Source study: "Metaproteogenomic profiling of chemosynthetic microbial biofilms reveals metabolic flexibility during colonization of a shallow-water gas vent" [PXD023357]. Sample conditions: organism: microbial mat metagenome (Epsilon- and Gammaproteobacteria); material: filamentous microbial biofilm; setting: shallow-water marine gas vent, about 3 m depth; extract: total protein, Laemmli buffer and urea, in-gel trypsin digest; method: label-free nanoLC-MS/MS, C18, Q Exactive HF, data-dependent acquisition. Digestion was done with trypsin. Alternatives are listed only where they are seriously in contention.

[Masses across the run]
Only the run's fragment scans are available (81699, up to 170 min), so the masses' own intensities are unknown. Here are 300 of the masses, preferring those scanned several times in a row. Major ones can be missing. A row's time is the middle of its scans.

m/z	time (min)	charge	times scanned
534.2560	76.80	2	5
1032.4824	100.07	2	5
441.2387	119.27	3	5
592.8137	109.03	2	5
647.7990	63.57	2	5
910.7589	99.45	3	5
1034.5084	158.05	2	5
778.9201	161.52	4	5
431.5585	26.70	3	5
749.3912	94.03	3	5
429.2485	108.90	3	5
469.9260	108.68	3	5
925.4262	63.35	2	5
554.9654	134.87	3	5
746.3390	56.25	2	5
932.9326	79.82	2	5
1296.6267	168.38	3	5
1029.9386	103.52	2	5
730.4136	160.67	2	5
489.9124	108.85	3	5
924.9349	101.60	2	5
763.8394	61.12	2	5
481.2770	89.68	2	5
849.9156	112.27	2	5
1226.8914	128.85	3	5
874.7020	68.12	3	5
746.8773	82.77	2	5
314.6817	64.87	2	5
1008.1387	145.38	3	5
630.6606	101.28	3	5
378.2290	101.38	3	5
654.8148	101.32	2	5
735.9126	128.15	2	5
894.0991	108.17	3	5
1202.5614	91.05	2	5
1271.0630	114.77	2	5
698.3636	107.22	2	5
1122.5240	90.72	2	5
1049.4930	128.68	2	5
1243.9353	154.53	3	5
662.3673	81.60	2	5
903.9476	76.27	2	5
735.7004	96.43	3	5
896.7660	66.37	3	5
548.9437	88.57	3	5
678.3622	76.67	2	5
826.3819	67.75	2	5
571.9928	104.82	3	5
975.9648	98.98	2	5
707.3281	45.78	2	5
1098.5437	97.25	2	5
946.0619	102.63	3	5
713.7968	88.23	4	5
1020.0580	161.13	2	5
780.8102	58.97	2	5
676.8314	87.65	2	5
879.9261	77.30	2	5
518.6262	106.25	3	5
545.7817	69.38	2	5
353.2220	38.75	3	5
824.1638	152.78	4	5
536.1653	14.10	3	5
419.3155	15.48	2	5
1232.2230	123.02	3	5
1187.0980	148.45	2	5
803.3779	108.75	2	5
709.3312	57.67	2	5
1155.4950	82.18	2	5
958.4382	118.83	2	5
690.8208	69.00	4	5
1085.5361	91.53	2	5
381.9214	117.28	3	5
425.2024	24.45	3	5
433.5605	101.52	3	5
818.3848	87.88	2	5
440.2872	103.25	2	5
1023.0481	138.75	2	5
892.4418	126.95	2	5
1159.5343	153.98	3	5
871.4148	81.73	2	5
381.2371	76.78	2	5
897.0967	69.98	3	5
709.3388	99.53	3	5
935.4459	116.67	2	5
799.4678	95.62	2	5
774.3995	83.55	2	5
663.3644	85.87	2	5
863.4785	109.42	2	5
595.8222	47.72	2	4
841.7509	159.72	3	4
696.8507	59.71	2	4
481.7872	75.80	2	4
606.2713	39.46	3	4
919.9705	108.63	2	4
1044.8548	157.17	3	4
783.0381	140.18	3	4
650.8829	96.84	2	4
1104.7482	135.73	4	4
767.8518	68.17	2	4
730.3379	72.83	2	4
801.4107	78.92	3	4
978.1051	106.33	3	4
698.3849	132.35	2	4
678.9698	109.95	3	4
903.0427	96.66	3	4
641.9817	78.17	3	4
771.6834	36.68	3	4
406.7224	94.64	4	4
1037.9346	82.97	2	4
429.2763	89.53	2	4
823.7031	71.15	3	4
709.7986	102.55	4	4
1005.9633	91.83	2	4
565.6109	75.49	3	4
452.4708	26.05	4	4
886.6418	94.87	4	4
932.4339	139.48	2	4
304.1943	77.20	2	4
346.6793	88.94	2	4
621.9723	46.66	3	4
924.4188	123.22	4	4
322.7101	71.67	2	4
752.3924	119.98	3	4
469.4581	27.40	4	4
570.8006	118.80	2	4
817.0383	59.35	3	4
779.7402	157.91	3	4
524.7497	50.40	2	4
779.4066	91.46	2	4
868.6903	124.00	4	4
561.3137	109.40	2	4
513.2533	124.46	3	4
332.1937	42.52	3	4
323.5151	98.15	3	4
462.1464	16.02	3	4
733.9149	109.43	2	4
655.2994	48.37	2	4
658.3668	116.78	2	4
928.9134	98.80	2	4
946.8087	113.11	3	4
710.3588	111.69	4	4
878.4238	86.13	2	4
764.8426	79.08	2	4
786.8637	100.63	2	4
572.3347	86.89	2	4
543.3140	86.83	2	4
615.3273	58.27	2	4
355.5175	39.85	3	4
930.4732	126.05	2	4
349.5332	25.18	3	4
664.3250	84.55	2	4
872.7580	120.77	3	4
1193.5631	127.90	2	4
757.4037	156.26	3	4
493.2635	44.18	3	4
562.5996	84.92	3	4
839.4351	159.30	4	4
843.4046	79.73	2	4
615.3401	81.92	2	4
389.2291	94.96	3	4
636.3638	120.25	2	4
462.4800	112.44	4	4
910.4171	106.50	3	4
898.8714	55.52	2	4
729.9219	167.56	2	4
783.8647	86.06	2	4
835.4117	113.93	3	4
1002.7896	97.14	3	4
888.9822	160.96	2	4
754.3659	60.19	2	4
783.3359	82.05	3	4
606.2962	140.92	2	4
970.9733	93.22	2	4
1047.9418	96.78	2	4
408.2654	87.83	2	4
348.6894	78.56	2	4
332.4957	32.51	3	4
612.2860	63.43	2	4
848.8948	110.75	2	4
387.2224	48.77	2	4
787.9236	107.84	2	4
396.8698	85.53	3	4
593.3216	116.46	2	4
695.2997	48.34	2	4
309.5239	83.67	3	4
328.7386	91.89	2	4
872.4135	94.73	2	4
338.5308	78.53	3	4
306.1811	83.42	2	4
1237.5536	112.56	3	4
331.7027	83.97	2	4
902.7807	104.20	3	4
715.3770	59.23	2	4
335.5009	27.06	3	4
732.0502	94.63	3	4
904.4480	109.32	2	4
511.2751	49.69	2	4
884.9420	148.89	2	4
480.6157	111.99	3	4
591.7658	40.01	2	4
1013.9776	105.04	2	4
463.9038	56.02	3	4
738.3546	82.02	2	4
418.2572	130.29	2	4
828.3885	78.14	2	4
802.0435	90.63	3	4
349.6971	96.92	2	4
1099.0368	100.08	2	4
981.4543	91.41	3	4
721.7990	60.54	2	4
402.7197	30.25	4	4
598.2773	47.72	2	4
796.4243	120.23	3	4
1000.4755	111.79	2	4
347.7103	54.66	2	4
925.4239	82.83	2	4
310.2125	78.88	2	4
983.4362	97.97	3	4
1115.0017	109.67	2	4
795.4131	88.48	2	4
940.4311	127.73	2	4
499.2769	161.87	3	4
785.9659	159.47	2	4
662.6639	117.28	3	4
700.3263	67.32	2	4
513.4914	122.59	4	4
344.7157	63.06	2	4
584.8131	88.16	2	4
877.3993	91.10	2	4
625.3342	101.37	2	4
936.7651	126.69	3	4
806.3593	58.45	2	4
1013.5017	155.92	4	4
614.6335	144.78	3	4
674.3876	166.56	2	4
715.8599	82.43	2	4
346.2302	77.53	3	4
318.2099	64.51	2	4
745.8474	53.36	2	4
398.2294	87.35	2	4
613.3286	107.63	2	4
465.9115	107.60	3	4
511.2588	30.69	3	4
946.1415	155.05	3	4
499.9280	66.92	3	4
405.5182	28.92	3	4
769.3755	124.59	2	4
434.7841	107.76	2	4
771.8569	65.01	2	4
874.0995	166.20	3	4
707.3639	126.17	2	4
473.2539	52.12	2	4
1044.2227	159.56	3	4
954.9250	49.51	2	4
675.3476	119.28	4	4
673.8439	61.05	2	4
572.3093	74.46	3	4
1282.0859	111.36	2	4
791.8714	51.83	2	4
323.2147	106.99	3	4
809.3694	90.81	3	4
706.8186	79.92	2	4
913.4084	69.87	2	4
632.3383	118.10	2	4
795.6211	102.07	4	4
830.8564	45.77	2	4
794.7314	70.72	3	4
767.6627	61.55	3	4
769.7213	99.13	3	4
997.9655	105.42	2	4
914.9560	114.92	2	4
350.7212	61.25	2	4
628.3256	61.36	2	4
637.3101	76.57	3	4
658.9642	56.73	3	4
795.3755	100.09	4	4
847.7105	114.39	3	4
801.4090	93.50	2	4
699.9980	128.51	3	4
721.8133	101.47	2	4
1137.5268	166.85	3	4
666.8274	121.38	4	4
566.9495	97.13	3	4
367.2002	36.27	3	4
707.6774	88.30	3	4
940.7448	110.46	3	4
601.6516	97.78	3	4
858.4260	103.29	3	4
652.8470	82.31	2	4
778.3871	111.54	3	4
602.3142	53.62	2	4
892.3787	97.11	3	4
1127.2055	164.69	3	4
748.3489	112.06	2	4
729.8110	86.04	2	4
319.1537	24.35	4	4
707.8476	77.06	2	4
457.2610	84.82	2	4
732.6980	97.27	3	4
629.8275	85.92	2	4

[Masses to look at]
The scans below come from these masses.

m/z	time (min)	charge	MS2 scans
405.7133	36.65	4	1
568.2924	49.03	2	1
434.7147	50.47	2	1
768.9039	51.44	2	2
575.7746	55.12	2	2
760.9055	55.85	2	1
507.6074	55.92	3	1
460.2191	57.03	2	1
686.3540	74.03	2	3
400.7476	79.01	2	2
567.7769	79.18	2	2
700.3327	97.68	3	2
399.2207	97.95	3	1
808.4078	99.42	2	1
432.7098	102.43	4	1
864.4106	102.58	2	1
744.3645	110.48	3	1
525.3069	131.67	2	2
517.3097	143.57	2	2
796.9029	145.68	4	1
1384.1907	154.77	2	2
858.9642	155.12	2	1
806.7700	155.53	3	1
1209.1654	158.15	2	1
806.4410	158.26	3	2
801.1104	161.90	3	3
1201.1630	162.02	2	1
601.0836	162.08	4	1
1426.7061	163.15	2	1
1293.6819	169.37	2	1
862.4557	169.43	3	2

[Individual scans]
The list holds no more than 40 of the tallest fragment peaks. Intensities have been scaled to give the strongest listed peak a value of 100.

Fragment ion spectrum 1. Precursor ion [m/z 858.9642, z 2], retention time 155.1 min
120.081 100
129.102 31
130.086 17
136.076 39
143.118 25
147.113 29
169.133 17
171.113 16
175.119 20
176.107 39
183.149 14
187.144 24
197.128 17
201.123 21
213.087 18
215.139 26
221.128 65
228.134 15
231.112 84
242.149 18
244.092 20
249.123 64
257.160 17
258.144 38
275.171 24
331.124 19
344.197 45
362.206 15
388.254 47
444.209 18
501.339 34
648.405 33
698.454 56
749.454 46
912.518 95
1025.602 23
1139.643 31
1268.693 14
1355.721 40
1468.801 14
Rank 1: FTLSENIYTFLLQK (0.99)
Peak assignments: imm F = 120.08, y(1)-H2O = 129.10, y(1)-NH3 = 130.09, imm Y = 136.08, y(1) = 147.11, internal TL-CO = 187.14, internal TL-H2O = 197.13, internal LS = 201.12, internal TL = 215.14, a(2) = 221.13, internal NI = 228.13, b(2)-H2O = 231.11, internal LQ = 242.15, internal EN = 244.09, b(2) = 249.12, y(2)-H2O = 257.16, y(2)-NH3 = 258.14, y(2) = 275.17, internal SEN = 331.12, b(3)-H2O = 344.20, b(3) = 362.21, y(3) = 388.25, internal LSEN = 444.21, y(4) = 501.34, y(5) = 648.41, y(6) = 749.45, y(7) = 912.52, y(8) = 1025.60, y(9) = 1139.64, y(10) = 1268.69, y(11) = 1355.72, y(12) = 1468.80

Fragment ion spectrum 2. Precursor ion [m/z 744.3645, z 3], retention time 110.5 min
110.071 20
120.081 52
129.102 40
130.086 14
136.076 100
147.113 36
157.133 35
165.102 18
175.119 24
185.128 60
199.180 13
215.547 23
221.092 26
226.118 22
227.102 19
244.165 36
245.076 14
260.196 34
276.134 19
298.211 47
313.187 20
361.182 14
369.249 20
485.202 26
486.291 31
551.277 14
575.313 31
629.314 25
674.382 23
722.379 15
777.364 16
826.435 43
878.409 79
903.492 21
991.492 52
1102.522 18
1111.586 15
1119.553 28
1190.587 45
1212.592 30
Rank 1: YGETEPQLMAHAPQYISAPK (0.90)
Peak assignments: imm H = 110.07, y(1)-H2O = 129.10, y(1)-NH3 = 130.09, imm Y = 136.08, y(1) = 147.11, b(2) = 221.09, y(2) = 244.17, y(15)^2 = 826.44, y(8) = 903.49, y(10) = 1111.59

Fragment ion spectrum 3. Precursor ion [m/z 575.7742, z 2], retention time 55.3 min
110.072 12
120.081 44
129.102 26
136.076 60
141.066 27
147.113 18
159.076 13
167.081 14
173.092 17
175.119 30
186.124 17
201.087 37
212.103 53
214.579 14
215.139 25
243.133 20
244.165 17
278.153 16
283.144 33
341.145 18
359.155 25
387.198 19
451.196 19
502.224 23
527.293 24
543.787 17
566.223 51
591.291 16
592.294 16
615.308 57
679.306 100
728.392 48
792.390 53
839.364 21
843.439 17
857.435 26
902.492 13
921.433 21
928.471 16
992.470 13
Rank 1: GTAEIIDM[+15.9949]ER (0.99)
Peak assignments: b(2)-H2O = 141.07, b(2) = 159.08, y(1) = 175.12, b(3)-H2O = 212.10, b(4)-H2O = 341.15, b(4) = 359.16, y(3)-CH4SO = 387.20, y(3) = 451.20, y(4)-CH4SO = 502.22, y(4) = 566.22, y(5)-CH4SO = 615.31, y(5) = 679.31, y(6)-CH4SO = 728.39, y(6) = 792.39, y(7)-CH4SO = 857.44, y(7) = 921.43, y(8)-CH4SO = 928.47, y(8) = 992.47

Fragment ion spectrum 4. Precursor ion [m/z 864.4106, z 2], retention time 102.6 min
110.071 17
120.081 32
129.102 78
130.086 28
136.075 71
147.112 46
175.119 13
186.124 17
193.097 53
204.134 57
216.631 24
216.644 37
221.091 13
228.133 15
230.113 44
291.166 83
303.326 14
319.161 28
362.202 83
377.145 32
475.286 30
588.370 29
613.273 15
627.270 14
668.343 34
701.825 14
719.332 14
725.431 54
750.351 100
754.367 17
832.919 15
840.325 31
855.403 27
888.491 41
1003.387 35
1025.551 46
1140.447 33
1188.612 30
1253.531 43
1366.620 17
Rank 1: GYGDFYHYHLLASGK (0.99)
Peak assignments: imm H = 110.07, imm F = 120.08, y(1)-H2O = 129.10, y(1)-NH3 = 130.09, imm Y = 136.08, y(1) = 147.11, y(2)-H2O = 186.12, a(2) = 193.10, y(2) = 204.13, b(2) = 221.09, y(3) = 291.17, y(4) = 362.20, y(5) = 475.29, y(6) = 588.37, b(10)^2 = 627.27, y(11)^2 = 668.34, b(12)^2 = 719.33, y(7) = 725.43, y(13)^2 = 754.37, b(7) = 840.33, precursor-H2O^2 = 855.40, y(8) = 888.49, b(8) = 1003.39, y(9) = 1025.55, b(9) = 1140.45, y(10) = 1188.61, b(10) = 1253.53, b(11) = 1366.62

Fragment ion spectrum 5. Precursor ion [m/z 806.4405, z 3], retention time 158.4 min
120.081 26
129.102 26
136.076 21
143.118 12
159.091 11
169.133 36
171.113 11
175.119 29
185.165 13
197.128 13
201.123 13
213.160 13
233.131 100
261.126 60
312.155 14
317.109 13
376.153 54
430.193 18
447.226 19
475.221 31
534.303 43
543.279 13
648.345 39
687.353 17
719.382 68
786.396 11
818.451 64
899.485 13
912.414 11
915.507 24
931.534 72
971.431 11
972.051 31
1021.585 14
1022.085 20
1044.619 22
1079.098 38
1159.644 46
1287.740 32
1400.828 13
Rank 1: M[+15.9949]LDVISNDLLKDILVANPYVR (0.99)
Peak assignments: imm Y = 136.08, internal VA-CO = 143.12, internal VA = 171.11, y(1) = 175.12, internal VI-CO = 185.17, b(2)-CH4SO = 197.13, internal IS = 201.12, internal VI = 213.16, a(2) = 233.13, b(2) = 261.13, b(3)-CH4SO = 312.16, internal SND = 317.11, b(3) = 376.15, internal ISND = 430.19, a(4) = 447.23, b(4) = 475.22, y(4) = 534.30, y(5) = 648.35, b(12)^2 = 687.35, y(6) = 719.38, y(7) = 818.45, y(16)^2 = 915.51, y(8) = 931.53, y(17)^2 = 972.05, y(18)^2 = 1021.59, y(18)^2 iso1 = 1022.09, y(9) = 1044.62, y(19)^2 = 1079.10, y(10) = 1159.64, y(11) = 1287.74, y(12) = 1400.83

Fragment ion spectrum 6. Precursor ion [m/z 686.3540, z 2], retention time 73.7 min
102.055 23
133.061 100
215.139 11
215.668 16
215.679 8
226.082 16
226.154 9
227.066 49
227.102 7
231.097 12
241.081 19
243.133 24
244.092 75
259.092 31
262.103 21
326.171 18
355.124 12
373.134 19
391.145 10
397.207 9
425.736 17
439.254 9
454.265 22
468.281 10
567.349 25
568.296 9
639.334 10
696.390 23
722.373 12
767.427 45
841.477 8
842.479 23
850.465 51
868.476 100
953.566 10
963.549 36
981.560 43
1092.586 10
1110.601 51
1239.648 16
Rank 1: KPEVIEATIEEN (0.99)
Peak assignments: imm E = 102.06, y(1) = 133.06, internal TI = 215.14, b(2) = 226.15, internal PE = 227.10, internal EE-CO = 231.10, internal EE-H2O = 241.08, internal IE = 243.13, y(2)-H2O = 244.09, internal EE = 259.09, y(2) = 262.10, internal PEV = 326.17, y(3)-H2O = 373.13, y(3) = 391.15, b(8)-H2O^2 = 425.74, internal PEVI = 439.25, b(4) = 454.27, b(5) = 567.35, internal PEVIE = 568.30, internal PEVIEA = 639.33, b(6) = 696.39, b(7) = 767.43, b(8)-H2O = 850.47, b(8) = 868.48, a(9) = 953.57, b(9)-H2O = 963.55, b(9) = 981.56, b(10)-H2O = 1092.59, b(10) = 1110.60, b(11) = 1239.65

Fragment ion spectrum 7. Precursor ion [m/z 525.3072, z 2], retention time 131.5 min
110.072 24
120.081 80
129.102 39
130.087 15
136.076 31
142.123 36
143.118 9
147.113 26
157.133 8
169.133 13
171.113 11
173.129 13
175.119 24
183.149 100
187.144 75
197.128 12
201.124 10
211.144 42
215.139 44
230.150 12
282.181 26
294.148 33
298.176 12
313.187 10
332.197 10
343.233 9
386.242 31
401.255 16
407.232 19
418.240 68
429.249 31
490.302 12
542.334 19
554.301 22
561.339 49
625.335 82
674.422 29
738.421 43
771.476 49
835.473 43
Rank 1: ITPLAFIM[+15.9949]K (0.99)
Peak assignments: imm F = 120.08, y(1)-H2O = 129.10, y(1)-NH3 = 130.09, y(1) = 147.11, internal PL-CO = 183.15, a(2) = 187.14, b(2)-H2O = 197.13, internal PL = 211.14, b(2) = 215.14, y(2)-CH4SO = 230.15, internal PLA = 282.18, y(2) = 294.15, internal LAF = 332.20, y(3)-CH4SO = 343.23, y(7)-CH4SO^2 = 386.24, y(3) = 407.23, y(7)^2 = 418.24, internal PLAF = 429.25, y(4)-CH4SO = 490.30, internal PLAFI = 542.33, y(4) = 554.30, y(5)-CH4SO = 561.34, y(5) = 625.34, y(6)-CH4SO = 674.42, y(6) = 738.42, y(7)-CH4SO = 771.48, y(7) = 835.47

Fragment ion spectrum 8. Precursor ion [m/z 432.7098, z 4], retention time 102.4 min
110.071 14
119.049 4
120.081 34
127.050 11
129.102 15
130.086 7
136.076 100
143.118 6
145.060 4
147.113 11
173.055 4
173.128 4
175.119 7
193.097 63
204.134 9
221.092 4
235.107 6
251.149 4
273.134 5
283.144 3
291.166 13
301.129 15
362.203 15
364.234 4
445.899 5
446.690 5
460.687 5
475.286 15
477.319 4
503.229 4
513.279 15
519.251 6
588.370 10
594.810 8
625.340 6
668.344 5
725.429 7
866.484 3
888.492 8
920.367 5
Same neutral mass as scan 4, in a different charge state and at about the same time. Shared peaks include scan 4's y(2), y(3), y(4), y(5), y(6), y(7), y(8) and y(11)^2.
Rank 1: GYGDFYHYHLLASGK (0.99)
Peak assignments: imm H = 110.07, imm F = 120.08, internal SG-H2O = 127.05, y(1)-H2O = 129.10, y(1)-NH3 = 130.09, imm Y = 136.08, internal SG = 145.06, y(1) = 147.11, internal GD = 173.06, a(2) = 193.10, y(2) = 204.13, b(2) = 221.09, internal HL = 251.15, internal YH-CO = 273.13, y(3) = 291.17, internal YH = 301.13, y(4) = 362.20, internal HLL = 364.23, y(11)^3 = 445.90, y(5) = 475.29, y(9)^2 = 513.28, y(6) = 588.37, y(10)^2 = 594.81, y(11)^2 = 668.34, y(7) = 725.43, y(8) = 888.49

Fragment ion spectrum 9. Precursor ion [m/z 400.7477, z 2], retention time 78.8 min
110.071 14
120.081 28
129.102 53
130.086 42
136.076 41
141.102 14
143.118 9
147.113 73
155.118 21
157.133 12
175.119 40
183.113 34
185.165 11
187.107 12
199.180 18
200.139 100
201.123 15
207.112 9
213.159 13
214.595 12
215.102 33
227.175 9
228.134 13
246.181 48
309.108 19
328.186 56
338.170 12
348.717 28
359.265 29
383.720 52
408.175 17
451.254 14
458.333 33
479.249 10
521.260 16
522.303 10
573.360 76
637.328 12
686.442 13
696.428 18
Rank 1: NLDVLVK (0.99)
Peak assignments: y(1)-H2O = 129.10, y(1)-NH3 = 130.09, y(1) = 147.11, a(2) = 200.14, b(2) = 228.13, y(2) = 246.18, internal LDV = 328.19, y(3) = 359.27, y(4) = 458.33, y(5) = 573.36, y(6) = 686.44

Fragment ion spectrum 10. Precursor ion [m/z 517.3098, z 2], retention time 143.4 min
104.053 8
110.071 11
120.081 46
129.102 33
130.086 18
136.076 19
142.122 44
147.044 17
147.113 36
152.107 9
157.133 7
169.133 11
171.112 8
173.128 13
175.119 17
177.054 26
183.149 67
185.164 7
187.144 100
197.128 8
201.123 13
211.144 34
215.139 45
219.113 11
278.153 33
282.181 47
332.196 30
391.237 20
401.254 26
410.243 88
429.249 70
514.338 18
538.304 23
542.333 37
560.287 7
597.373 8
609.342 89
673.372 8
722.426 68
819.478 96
Compared with scan 7, the neutral mass is about 15.99 Da lighter. Recurring here: that scan's b(2) and y(1). Shifted by that mass: that scan's y(2) to 278.15, y(3) to 391.24, y(4) to 538.30, y(5) to 609.34, y(6) to 722.43.
Rank 1: ITPLAFIMK (0.99)
Peak assignments: imm M = 104.05, imm F = 120.08, y(1)-H2O = 129.10, y(1)-NH3 = 130.09, y(1) = 147.11, internal PL-CO = 183.15, a(2) = 187.14, b(2)-H2O = 197.13, internal PL = 211.14, b(2) = 215.14, internal AF = 219.11, y(2) = 278.15, internal PLA = 282.18, internal LAF = 332.20, y(3) = 391.24, y(7)^2 = 410.24, internal PLAF = 429.25, y(4) = 538.30, internal PLAFI = 542.33, y(5) = 609.34, internal PLAFIM = 673.37, y(6) = 722.43, y(7) = 819.48

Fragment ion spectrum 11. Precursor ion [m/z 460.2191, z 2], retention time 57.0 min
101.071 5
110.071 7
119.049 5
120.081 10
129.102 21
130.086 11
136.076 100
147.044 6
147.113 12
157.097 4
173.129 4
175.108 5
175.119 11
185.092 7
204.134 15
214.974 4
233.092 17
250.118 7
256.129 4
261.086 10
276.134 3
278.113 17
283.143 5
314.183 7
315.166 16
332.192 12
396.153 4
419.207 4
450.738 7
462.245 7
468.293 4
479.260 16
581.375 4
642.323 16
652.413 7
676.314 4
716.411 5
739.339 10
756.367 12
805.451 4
Rank 1: YNYFQGK (0.99)
Peak assignments: imm Q = 101.07, imm F = 120.08, y(1)-H2O = 129.10, y(1)-NH3 = 130.09, imm Y = 136.08, y(1) = 147.11, y(2) = 204.13, a(2) = 250.12, b(2)-NH3 = 261.09, internal FQ = 276.13, b(2) = 278.11, y(3)-H2O = 314.18, y(3)-NH3 = 315.17, y(3) = 332.19, y(4) = 479.26, y(5) = 642.32, y(6)-NH3 = 739.34, y(6) = 756.37

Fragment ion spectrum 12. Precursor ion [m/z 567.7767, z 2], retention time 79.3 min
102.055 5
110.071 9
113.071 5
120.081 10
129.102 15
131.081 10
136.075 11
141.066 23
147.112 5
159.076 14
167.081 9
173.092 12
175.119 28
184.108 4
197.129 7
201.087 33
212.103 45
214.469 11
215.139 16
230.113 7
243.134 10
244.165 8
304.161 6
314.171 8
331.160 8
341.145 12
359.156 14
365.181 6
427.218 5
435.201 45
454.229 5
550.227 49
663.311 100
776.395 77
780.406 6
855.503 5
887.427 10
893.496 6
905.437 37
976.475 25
Compared with scan 3, this peptide measures about 15.99 Da lighter. Shared peaks include that scan's b(2), b(4) and y(1). Shifted by that mass: that scan's y(3) to 435.20, y(4) to 550.23, y(5) to 663.31, y(6) to 776.40, y(7) to 905.44.
Rank 1: GTAEIIDMER (0.99)
Peak assignments: imm E = 102.06, a(2) = 131.08, b(2)-H2O = 141.07, b(2) = 159.08, internal TA = 173.09, y(1) = 175.12, internal AE = 201.09, b(3)-H2O = 212.10, internal EI-CO = 215.14, b(3) = 230.11, internal EI = 243.13, y(2) = 304.16, internal AEI = 314.17, a(4) = 331.16, b(4)-H2O = 341.15, b(4) = 359.16, y(3) = 435.20, b(5)-H2O = 454.23, y(4) = 550.23, y(5) = 663.31, y(6) = 776.40, y(7)-H2O = 887.43, y(7) = 905.44, y(8) = 976.48

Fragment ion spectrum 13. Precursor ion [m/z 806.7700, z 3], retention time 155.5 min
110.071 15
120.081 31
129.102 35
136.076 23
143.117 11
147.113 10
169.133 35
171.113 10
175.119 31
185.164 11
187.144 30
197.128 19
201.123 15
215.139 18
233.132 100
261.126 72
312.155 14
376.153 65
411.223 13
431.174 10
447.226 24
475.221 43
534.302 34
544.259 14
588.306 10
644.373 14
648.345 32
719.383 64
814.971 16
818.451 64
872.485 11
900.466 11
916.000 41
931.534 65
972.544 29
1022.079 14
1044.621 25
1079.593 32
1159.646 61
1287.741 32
Compared with scan 5, this peptide measures about 0.99 Da heavier. Shared peaks include that scan's y(4), y(5), y(6), y(7), y(8), y(9), y(10) and y(11). Shifted by that mass, divided by the ion's charge: that scan's y(16)^2 to 916.00, y(17)^2 to 972.54, y(18)^2 to 1022.08, y(19)^2 to 1079.59.
Rank 1: M[+15.9949]LDVISN[+0.9840]DLLKDILVANPYVR (0.98)
Peak assignments: imm Y = 136.08, internal VA-CO = 143.12, internal VA = 171.11, y(1) = 175.12, b(2)-CH4SO = 197.13, internal IS = 201.12, a(2) = 233.13, b(2) = 261.13, b(3)-CH4SO = 312.16, b(3) = 376.15, b(4)-CH4SO = 411.22, internal ISN[+0.9840]D = 431.17, a(4) = 447.23, b(4) = 475.22, y(4) = 534.30, b(5) = 588.31, y(11)^2 = 644.37, y(5) = 648.35, y(6) = 719.38, y(14)^2 = 814.97, y(7) = 818.45, y(15)^2 = 872.49, y(16)^2 = 916.00, y(8) = 931.53, y(17)^2 = 972.54, y(18)^2 = 1022.08, y(9) = 1044.62, y(19)^2 = 1079.59, y(10) = 1159.65, y(11) = 1287.74

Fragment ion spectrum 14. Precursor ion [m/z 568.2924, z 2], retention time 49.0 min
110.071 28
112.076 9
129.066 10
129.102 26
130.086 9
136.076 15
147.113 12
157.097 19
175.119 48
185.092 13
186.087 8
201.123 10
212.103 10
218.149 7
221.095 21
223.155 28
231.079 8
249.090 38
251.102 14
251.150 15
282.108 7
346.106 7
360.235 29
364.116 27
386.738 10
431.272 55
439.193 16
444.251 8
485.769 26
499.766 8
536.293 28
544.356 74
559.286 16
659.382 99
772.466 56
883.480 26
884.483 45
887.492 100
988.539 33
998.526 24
Rank 1: M[+15.9949]TDLDLAGKR (0.80) / M[+15.9949]TDIDLAGKR (0.20)
The I/L forms fit the peaks equally well.
Peak assignments (best match): internal AG = 129.07, y(1) = 175.12, b(2)-CH4SO = 185.09, a(2) = 221.10, b(2)-H2O = 231.08, b(2) = 249.09, b(3)-H2O = 346.11, y(3) = 360.24, b(3) = 364.12, y(7)^2 = 386.74, y(4) = 431.27, y(8)^2 = 444.25, y(9)-H2O^2 = 485.77, precursor-CH4SO^2 = 536.29, y(5) = 544.36, precursor-H2O^2 = 559.29, y(6) = 659.38, y(7) = 772.47, y(8) = 887.49, y(9) = 988.54

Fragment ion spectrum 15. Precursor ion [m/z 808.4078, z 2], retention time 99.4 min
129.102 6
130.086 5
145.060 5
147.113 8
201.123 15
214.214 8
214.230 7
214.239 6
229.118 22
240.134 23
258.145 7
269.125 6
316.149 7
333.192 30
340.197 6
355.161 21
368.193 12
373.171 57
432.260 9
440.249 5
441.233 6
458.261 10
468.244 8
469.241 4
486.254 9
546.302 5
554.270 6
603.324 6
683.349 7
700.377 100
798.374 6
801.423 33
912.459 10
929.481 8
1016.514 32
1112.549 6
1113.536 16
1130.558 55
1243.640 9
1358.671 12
Rank 1: GSVEINSQTPGNVWK (0.99)
Peak assignments: y(1)-H2O = 129.10, y(1)-NH3 = 130.09, b(2) = 145.06, y(1) = 147.11, internal VE-CO = 201.12, internal VE = 229.12, internal PGN = 269.13, internal SVE = 316.15, y(2) = 333.19, b(4)-H2O = 355.16, internal PGNV = 368.19, b(4) = 373.17, y(3) = 432.26, a(5) = 458.26, b(5)-H2O = 468.24, b(5) = 486.25, y(4) = 546.30, internal PGNVW = 554.27, y(5) = 603.32, y(6)-NH3 = 683.35, y(6) = 700.38, y(7) = 801.42, y(8)-NH3 = 912.46, y(8) = 929.48, y(9) = 1016.51, y(10)-H2O = 1112.55, y(10)-NH3 = 1113.54, y(10) = 1130.56, y(11) = 1243.64

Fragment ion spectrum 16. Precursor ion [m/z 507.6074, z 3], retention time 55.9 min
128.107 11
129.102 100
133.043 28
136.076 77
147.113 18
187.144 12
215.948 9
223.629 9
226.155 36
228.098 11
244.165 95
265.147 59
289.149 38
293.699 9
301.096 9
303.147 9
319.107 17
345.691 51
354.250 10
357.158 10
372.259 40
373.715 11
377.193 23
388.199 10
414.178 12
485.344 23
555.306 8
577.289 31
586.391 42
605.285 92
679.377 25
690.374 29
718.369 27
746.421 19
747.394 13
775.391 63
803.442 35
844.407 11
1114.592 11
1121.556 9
Rank 1: YGRPMLGC[+57.0215]TIKPK (0.99)
Peak assignments: y(1)-H2O = 129.10, imm C(cam) = 133.04, imm Y = 136.08, y(1) = 147.11, y(2)-H2O = 226.16, y(2) = 244.17, y(5)^2 = 293.70, internal GC[+57.0215]T-H2O = 301.10, b(5)^2 = 303.15, internal GC[+57.0215]T = 319.11, y(3)-H2O = 354.25, y(3) = 372.26, y(6)^2 = 373.72, b(3) = 377.19, b(7)^2 = 388.20, y(4) = 485.34, a(5) = 577.29, y(5) = 586.39, b(5) = 605.29, y(12)^2 = 679.38, a(6) = 690.37, b(6) = 718.37, y(6) = 746.42, a(7) = 747.39, b(7) = 775.39, y(7) = 803.44

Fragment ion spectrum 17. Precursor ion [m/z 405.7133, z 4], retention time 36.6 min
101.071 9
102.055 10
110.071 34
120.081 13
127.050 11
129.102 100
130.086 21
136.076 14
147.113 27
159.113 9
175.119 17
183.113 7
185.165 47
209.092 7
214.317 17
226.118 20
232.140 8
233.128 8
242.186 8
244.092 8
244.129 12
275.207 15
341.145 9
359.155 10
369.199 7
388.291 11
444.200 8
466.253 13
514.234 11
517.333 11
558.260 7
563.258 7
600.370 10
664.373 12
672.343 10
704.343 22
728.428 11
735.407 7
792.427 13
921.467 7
Rank 1: VIDKDQEGAM[+15.9949]ELKK (0.99)
Peak assignments: imm Q = 101.07, imm E = 102.06, y(1)-H2O = 129.10, y(1)-NH3 = 130.09, y(1) = 147.11, a(2) = 185.17, y(2) = 275.21, internal DKD = 359.16, y(3) = 388.29, y(4) = 517.33, y(5)-CH4SO = 600.37, y(5) = 664.37, y(12)-CH4SO^2 = 672.34, y(12)^2 = 704.34, y(7)-CH4SO = 728.43, y(6) = 735.41, y(7) = 792.43, y(8) = 921.47

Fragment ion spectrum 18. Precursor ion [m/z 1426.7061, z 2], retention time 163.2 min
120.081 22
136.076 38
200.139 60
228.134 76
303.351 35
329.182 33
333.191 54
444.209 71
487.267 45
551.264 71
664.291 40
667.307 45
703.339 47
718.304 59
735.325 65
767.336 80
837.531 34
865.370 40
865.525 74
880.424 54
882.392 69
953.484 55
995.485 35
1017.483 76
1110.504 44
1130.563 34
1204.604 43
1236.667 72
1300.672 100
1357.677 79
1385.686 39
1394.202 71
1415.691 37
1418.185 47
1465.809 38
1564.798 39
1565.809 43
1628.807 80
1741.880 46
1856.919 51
Rank 1: NLTDYGAFLDLGGIDGLLHITDMAWK selected as M+3 (0.40) / NLTDYGAFIDLGGIDGLLHITDMAWK selected as M+3 (0.40)
The I/L forms fit the peaks equally well.
Peak assignments (best match): imm F = 120.08, imm Y = 136.08, a(2) = 200.14, b(2) = 228.13, b(3) = 329.18, y(2) = 333.19, b(4) = 444.21, b(6) = 664.29, b(7)-NH3 = 718.30, b(7) = 735.33, b(8)-NH3 = 865.37, b(8) = 882.39, b(9) = 995.49, b(10) = 1110.50

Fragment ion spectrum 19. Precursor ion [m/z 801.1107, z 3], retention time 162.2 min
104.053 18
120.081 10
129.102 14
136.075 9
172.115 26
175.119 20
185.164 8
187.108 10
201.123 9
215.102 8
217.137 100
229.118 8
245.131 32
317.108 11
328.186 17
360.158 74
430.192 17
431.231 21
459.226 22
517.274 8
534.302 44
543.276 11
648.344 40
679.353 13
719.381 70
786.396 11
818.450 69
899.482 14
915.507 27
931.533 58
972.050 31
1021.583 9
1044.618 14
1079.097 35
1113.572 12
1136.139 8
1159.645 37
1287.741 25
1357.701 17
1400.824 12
Relative to scan 5, the neutral mass is about 15.99 Da lighter. The peaks in common include scan 5's y(9), y(10), y(11), y(12), y(16)^2, y(17)^2, y(18)^2 and y(19)^2. Moved by the same mass, divided by the ion's charge: that scan's b(2) to 245.13, b(3) to 360.16, b(4) to 459.23, b(12)^2 to 679.35.
Rank 1: MLDVISNDLLKDILVANPYVR (0.99)
Peak assignments: imm M = 104.05, imm Y = 136.08, y(1) = 175.12, internal DV-CO = 187.11, internal IS = 201.12, internal DV = 215.10, a(2) = 217.14, internal LD = 229.12, b(2) = 245.13, internal SND = 317.11, internal LDV = 328.19, b(3) = 360.16, internal ISND = 430.19, a(4) = 431.23, b(4) = 459.23, y(4)-NH3 = 517.27, y(4) = 534.30, y(5) = 648.34, b(12)^2 = 679.35, y(6) = 719.38, y(7) = 818.45, y(16)^2 = 915.51, y(8) = 931.53, y(17)^2 = 972.05, y(18)^2 = 1021.58, y(9) = 1044.62, y(19)^2 = 1079.10, y(10) = 1159.65, y(11) = 1287.74, b(12) = 1357.70, y(12) = 1400.82

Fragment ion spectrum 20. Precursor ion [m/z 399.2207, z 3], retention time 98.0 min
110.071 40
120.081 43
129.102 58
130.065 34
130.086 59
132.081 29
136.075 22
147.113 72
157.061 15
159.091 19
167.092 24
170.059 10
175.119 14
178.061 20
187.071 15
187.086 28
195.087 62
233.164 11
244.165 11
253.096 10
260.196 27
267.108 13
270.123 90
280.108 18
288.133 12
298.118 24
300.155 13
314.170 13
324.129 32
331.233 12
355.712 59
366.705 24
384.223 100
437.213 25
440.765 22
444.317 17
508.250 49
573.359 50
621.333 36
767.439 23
Rank 1: EWIGHELALK (0.99)
Peak assignments: imm H = 110.07, y(1)-H2O = 129.10, y(1)-NH3 = 130.09, y(1) = 147.11, imm W = 159.09, internal GH-CO = 167.09, internal GH = 195.09, y(2) = 260.20, internal HE = 267.11, a(2) = 288.13, b(2)-H2O = 298.12, internal ELA = 314.17, internal GHE = 324.13, y(3) = 331.23, y(6)^2 = 355.71, y(7)^2 = 384.22, internal IGHE = 437.21, y(8)^2 = 440.77, y(4) = 444.32, y(5) = 573.36, y(7) = 767.44

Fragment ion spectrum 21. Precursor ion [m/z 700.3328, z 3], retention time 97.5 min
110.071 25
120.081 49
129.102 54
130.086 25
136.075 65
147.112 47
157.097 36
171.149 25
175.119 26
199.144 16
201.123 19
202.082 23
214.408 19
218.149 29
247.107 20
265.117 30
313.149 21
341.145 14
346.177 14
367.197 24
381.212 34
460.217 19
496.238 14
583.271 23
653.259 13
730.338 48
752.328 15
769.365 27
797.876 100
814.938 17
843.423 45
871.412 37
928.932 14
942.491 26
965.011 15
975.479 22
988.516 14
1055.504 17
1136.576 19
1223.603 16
Rank 1: VGSNFGGEQSGHVIFSDYAK (0.99)
Peak assignments: imm H = 110.07, imm F = 120.08, a(2) = 129.10, y(1)-NH3 = 130.09, imm Y = 136.08, y(1) = 147.11, b(2) = 157.10, y(2)-NH3 = 201.12, internal SN = 202.08, y(2) = 218.15, b(4)-NH3 = 341.15, y(3) = 381.21, y(4) = 496.24, y(5) = 583.27, y(6) = 730.34, y(14)^2 = 769.37, y(15)^2 = 797.88, y(7) = 843.42, y(16)^2 = 871.41, y(8) = 942.49, y(10) = 1136.58, y(11) = 1223.60

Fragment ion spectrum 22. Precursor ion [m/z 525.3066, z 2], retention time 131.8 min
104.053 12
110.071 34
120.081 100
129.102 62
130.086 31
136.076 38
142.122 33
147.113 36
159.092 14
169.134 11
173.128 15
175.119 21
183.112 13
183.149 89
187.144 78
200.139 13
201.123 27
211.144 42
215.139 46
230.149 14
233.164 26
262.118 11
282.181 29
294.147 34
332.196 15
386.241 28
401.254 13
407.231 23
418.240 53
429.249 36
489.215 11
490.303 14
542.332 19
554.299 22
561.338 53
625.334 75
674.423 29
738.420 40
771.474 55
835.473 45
The same precursor as scan 7 and at about the same time. Shared peaks include scan 7's y(1), y(2), y(3), y(4), y(5), y(6), y(7) and y(7)^2.
Rank 1: ITPLAFIM[+15.9949]K (0.99)
Peak assignments: imm M = 104.05, imm F = 120.08, y(1)-H2O = 129.10, y(1)-NH3 = 130.09, y(1) = 147.11, internal PL-CO = 183.15, a(2) = 187.14, internal PL = 211.14, b(2) = 215.14, y(2)-CH4SO = 230.15, internal PLA = 282.18, y(2) = 294.15, internal LAF = 332.20, y(7)-CH4SO^2 = 386.24, y(3) = 407.23, y(7)^2 = 418.24, internal PLAF = 429.25, y(4)-CH4SO = 490.30, internal PLAFI = 542.33, y(4) = 554.30, y(5)-CH4SO = 561.34, y(5) = 625.33, y(6)-CH4SO = 674.42, y(6) = 738.42, y(7)-CH4SO = 771.47, y(7) = 835.47

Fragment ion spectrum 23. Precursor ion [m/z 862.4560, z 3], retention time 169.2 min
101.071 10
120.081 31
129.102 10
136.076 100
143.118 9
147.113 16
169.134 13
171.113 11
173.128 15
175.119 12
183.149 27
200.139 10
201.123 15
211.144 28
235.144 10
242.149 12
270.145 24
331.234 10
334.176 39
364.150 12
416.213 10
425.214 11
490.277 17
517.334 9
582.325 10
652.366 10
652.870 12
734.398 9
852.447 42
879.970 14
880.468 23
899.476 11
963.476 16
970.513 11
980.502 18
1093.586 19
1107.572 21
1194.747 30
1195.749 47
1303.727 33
Rank 1: GGQSISISEFIYPLLQGYDSVALK (0.90)
Peak assignments: imm Q = 101.07, imm F = 120.08, y(1)-H2O = 129.10, imm Y = 136.08, internal VA-CO = 143.12, y(1) = 147.11, internal VA = 171.11, internal SI-CO = 173.13, internal PL-CO = 183.15, internal SI = 201.12, internal PL = 211.14, internal LQ = 242.15, y(3) = 331.23, internal SEF = 364.15, internal QSIS = 416.21, b(5)-H2O = 425.21, y(5) = 517.33, y(12)^2 = 652.37, y(12)^2 iso1 = 652.87, y(8) = 852.45, y(9)-NH3 = 963.48, y(9) = 980.50, y(10) = 1093.59, y(12) = 1303.73

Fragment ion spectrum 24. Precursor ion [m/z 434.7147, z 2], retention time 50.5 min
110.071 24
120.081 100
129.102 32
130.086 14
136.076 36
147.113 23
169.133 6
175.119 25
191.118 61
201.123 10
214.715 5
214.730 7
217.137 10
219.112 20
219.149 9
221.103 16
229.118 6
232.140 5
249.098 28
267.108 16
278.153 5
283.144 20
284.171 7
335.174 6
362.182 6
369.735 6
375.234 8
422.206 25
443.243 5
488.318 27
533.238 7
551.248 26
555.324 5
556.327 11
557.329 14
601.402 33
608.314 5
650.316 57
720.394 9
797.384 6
Rank 1: AFVESGMK (0.99)
Peak assignments: imm F = 120.08, y(1)-H2O = 129.10, y(1)-NH3 = 130.09, y(1) = 147.11, a(2) = 191.12, internal VE-CO = 201.12, b(2) = 219.11, internal VE = 229.12, y(2) = 278.15, y(3) = 335.17, y(4) = 422.21, y(5)-H2O = 533.24, y(5) = 551.25, y(6) = 650.32, y(7) = 797.38

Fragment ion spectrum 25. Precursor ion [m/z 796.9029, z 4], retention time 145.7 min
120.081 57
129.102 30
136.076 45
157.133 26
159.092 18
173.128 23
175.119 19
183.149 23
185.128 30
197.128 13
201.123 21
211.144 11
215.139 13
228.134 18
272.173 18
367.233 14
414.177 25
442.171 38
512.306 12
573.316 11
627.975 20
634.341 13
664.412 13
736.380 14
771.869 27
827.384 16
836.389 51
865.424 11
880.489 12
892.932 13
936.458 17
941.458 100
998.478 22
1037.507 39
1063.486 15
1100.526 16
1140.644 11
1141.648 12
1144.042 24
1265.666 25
Rank 1: unassigned

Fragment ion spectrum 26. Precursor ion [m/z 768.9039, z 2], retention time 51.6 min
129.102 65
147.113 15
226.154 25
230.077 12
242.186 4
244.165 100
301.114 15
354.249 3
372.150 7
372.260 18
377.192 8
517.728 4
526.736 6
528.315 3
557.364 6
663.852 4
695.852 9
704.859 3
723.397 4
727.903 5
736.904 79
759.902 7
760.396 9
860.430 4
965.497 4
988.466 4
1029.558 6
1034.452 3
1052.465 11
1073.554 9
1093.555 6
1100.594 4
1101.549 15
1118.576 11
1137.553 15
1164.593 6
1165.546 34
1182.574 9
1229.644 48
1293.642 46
Compared with scan 16, the neutral mass is about 15.99 Da heavier. Recurring here: scan 16's b(3), y(1), y(2) and y(3).
Rank 1: YGRPM[+15.9949]LGC[+57.0215]TIKPK (0.90)
Peak assignments: y(1)-H2O = 129.10, y(1) = 147.11, y(2)-H2O = 226.15, internal IK = 242.19, y(2) = 244.17, y(3)-H2O = 354.25, y(3) = 372.26, b(3) = 377.19, b(9)-H2O^2 = 517.73, b(9)^2 = 526.74, b(12)^2 = 695.85, precursor-CH4SO^2 = 736.90, precursor-H2O^2 = 759.90, precursor-NH3^2 = 760.40, b(9)-CH4SO = 988.47, b(9)-H2O = 1034.45, b(9) = 1052.47, b(10)-CH4SO = 1101.55, a(10) = 1137.55, b(10) = 1165.55, b(11)-CH4SO = 1229.64, b(11) = 1293.64

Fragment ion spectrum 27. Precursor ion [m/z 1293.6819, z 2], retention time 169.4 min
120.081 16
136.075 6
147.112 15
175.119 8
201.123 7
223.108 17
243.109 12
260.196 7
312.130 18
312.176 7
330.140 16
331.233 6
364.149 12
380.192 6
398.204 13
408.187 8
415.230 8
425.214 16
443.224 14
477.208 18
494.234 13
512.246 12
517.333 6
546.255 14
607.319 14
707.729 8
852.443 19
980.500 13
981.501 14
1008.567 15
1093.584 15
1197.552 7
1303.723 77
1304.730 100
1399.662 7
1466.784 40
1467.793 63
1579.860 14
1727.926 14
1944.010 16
Rank 1: GGQSISISEFIYPLLQGYDSVALK selected as M+1 (0.99)
Peak assignments: imm F = 120.08, imm Y = 136.08, y(1) = 147.11, internal SI = 201.12, b(3) = 243.11, y(2) = 260.20, b(4)-H2O = 312.13, b(4) = 330.14, y(3) = 331.23, internal SEF = 364.15, a(5) = 415.23, b(5)-H2O = 425.21, b(5) = 443.22, b(6)-H2O = 512.25, y(5) = 517.33, y(8) = 852.44, y(9) = 980.50, y(9) iso1 = 981.50, y(10) = 1093.58, y(12) = 1303.72, y(12) iso1 = 1304.73, y(13) = 1466.78, y(13) iso1 = 1467.79, y(14) = 1579.86

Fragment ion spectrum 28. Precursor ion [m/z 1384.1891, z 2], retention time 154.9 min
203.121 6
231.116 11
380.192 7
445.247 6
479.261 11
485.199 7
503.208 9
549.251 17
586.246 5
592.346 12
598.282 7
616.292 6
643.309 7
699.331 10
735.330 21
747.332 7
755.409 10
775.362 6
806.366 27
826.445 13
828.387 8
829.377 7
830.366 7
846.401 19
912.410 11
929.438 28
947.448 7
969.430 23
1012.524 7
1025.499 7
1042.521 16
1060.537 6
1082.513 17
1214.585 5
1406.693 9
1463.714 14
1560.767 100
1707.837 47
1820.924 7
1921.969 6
Rank 1: no reliable match

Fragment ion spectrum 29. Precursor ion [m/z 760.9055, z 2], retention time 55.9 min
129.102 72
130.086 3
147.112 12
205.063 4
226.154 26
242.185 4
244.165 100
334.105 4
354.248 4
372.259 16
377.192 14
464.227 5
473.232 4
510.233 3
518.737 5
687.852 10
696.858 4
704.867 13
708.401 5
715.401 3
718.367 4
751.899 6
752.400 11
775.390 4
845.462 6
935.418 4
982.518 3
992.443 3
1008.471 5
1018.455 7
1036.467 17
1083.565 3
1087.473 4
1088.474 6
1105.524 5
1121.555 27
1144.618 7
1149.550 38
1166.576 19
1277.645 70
The same neutral mass as scan 16, in a different charge state and at about the same time. Shared peaks include scan 16's b(3), b(6), b(7), y(1), y(2) and y(3).
Rank 1: YGRPMLGC[+57.0215]TIKPK (0.99)
Peak assignments: y(1)-H2O = 129.10, y(1)-NH3 = 130.09, y(1) = 147.11, y(2)-H2O = 226.15, internal IK = 242.19, y(2) = 244.17, y(3)-H2O = 354.25, y(3) = 372.26, b(3) = 377.19, b(9)^2 = 518.74, b(12)^2 = 687.85, b(6) = 718.37, precursor-H2O^2 = 751.90, precursor-H2O^2 iso1 = 752.40, b(7) = 775.39, b(8) = 935.42, a(9) = 1008.47, b(9)-H2O = 1018.46, b(9) = 1036.47, a(10) = 1121.56, y(10) = 1144.62, b(10) = 1149.55, b(11) = 1277.65

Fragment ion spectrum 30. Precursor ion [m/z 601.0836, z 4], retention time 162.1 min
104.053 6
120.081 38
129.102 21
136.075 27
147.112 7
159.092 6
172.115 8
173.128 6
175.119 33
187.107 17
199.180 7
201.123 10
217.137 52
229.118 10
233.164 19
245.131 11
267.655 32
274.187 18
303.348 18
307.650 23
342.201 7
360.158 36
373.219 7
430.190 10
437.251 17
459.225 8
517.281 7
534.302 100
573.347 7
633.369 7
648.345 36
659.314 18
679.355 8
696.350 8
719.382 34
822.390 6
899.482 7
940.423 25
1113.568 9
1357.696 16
Same neutral mass as scan 19, in a different charge state and at about the same time. Shared peaks include scan 19's b(3), b(4), b(12), b(12)^2, y(1), y(4), y(5) and y(6).
Rank 1: MLDVISNDLLKDILVANPYVR (0.99)
Peak assignments: imm M = 104.05, imm Y = 136.08, internal IS-CO = 173.13, y(1) = 175.12, internal IS = 201.12, a(2) = 217.14, internal LD = 229.12, b(2) = 245.13, y(4)^2 = 267.66, y(2) = 274.19, internal DLL = 342.20, b(3) = 360.16, internal ISND = 430.19, y(3) = 437.25, b(4) = 459.23, y(4)-NH3 = 517.28, y(4) = 534.30, y(5) = 648.35, b(12)^2 = 679.36, y(6) = 719.38, b(12) = 1357.70

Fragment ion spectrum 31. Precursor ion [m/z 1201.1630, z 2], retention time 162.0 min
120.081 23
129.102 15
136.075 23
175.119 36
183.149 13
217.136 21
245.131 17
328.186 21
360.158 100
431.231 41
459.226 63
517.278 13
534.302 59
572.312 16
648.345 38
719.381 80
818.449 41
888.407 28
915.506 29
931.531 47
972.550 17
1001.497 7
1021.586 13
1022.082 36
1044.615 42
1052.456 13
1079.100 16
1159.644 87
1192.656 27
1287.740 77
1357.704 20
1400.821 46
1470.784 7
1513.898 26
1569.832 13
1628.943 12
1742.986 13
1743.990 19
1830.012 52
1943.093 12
Same neutral mass as scan 19, at another charge and at about the same time. Shared peaks include scan 19's y(8), y(9), y(10), y(11), y(12), y(16)^2, y(18)^2 and y(19)^2.
Rank 1: MLDVISNDLLKDILVANPYVR (0.99)
Peak assignments: imm Y = 136.08, y(1) = 175.12, a(2) = 217.14, b(2) = 245.13, internal LDV = 328.19, b(3) = 360.16, a(4) = 431.23, b(4) = 459.23, y(4)-NH3 = 517.28, y(4) = 534.30, b(5) = 572.31, y(5) = 648.35, y(6) = 719.38, y(7) = 818.45, b(8) = 888.41, y(16)^2 = 915.51, y(8) = 931.53, b(9) = 1001.50, y(18)^2 = 1021.59, y(9) = 1044.62, y(19)^2 = 1079.10, y(10) = 1159.64, precursor-NH3^2 = 1192.66, y(11) = 1287.74, b(12) = 1357.70, y(12) = 1400.82, b(13) = 1470.78, y(13) = 1513.90, y(14) = 1628.94, y(15) = 1742.99, y(15) iso1 = 1743.99, y(16) = 1830.01, y(17) = 1943.09

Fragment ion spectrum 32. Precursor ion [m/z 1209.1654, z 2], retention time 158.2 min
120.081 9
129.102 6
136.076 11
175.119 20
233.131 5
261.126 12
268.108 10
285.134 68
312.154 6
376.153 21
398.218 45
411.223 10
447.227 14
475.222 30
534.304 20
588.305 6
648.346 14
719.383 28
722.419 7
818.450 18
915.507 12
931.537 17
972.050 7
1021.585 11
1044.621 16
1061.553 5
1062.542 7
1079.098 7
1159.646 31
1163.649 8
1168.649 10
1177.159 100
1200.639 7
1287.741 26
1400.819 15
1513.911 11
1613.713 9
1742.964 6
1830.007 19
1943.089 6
Same neutral mass as scan 5, in a different charge state and at about the same time. Shared peaks include scan 5's y(9), y(10), y(11), y(12), y(16)^2, y(17)^2, y(18)^2 and y(19)^2.
Rank 1: M[+15.9949]LDVISNDLLKDILVANPYVR (0.99)
Peak assignments: imm Y = 136.08, y(1) = 175.12, a(2) = 233.13, b(2) = 261.13, b(3)-CH4SO = 312.15, b(3) = 376.15, b(4)-CH4SO = 411.22, a(4) = 447.23, b(4) = 475.22, y(4) = 534.30, b(5) = 588.31, y(5) = 648.35, y(6) = 719.38, y(7) = 818.45, y(16)^2 = 915.51, y(8) = 931.54, y(17)^2 = 972.05, y(18)^2 = 1021.59, y(9) = 1044.62, y(19)^2 = 1079.10, y(10) = 1159.65, precursor-CH4SO^2 = 1177.16, precursor-NH3^2 = 1200.64, y(11) = 1287.74, y(12) = 1400.82, y(13) = 1513.91, y(15) = 1742.96, y(16) = 1830.01, y(17) = 1943.09

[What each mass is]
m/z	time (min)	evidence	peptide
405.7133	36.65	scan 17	VIDKDQEGAM[+15.9949]ELKK
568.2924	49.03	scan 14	M[+15.9949]TDLDLAGKR (I or L uncertain)
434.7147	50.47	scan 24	AFVESGMK
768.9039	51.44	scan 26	YGRPM[+15.9949]LGC[+57.0215]TIKPK
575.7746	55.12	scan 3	GTAEIIDM[+15.9949]ER
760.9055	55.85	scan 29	YGRPMLGC[+57.0215]TIKPK
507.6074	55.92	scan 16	YGRPMLGC[+57.0215]TIKPK
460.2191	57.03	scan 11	YNYFQGK
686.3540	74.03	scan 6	KPEVIEATIEEN
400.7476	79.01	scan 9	NLDVLVK
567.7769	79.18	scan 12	GTAEIIDMER
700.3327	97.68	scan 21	VGSNFGGEQSGHVIFSDYAK
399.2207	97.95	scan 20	EWIGHELALK
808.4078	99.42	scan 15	GSVEINSQTPGNVWK
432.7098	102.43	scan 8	GYGDFYHYHLLASGK
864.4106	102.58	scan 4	GYGDFYHYHLLASGK
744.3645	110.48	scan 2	YGETEPQLMAHAPQYISAPK
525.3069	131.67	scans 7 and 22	ITPLAFIM[+15.9949]K
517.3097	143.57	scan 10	ITPLAFIMK
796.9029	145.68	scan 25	unassigned
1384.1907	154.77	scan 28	unassigned
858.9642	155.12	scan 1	FTLSENIYTFLLQK
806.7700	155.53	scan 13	M[+15.9949]LDVISN[+0.9840]DLLKDILVANPYVR
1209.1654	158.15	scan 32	M[+15.9949]LDVISNDLLKDILVANPYVR
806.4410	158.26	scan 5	M[+15.9949]LDVISNDLLKDILVANPYVR
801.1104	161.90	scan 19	MLDVISNDLLKDILVANPYVR
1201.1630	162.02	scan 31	MLDVISNDLLKDILVANPYVR
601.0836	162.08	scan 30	MLDVISNDLLKDILVANPYVR
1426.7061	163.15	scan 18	NLTDYGAFLDLGGIDGLLHITDMAWK selected as M+3 (I or L uncertain)
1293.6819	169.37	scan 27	GGQSISISEFIYPLLQGYDSVALK selected as M+1
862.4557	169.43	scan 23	GGQSISISEFIYPLLQGYDSVALK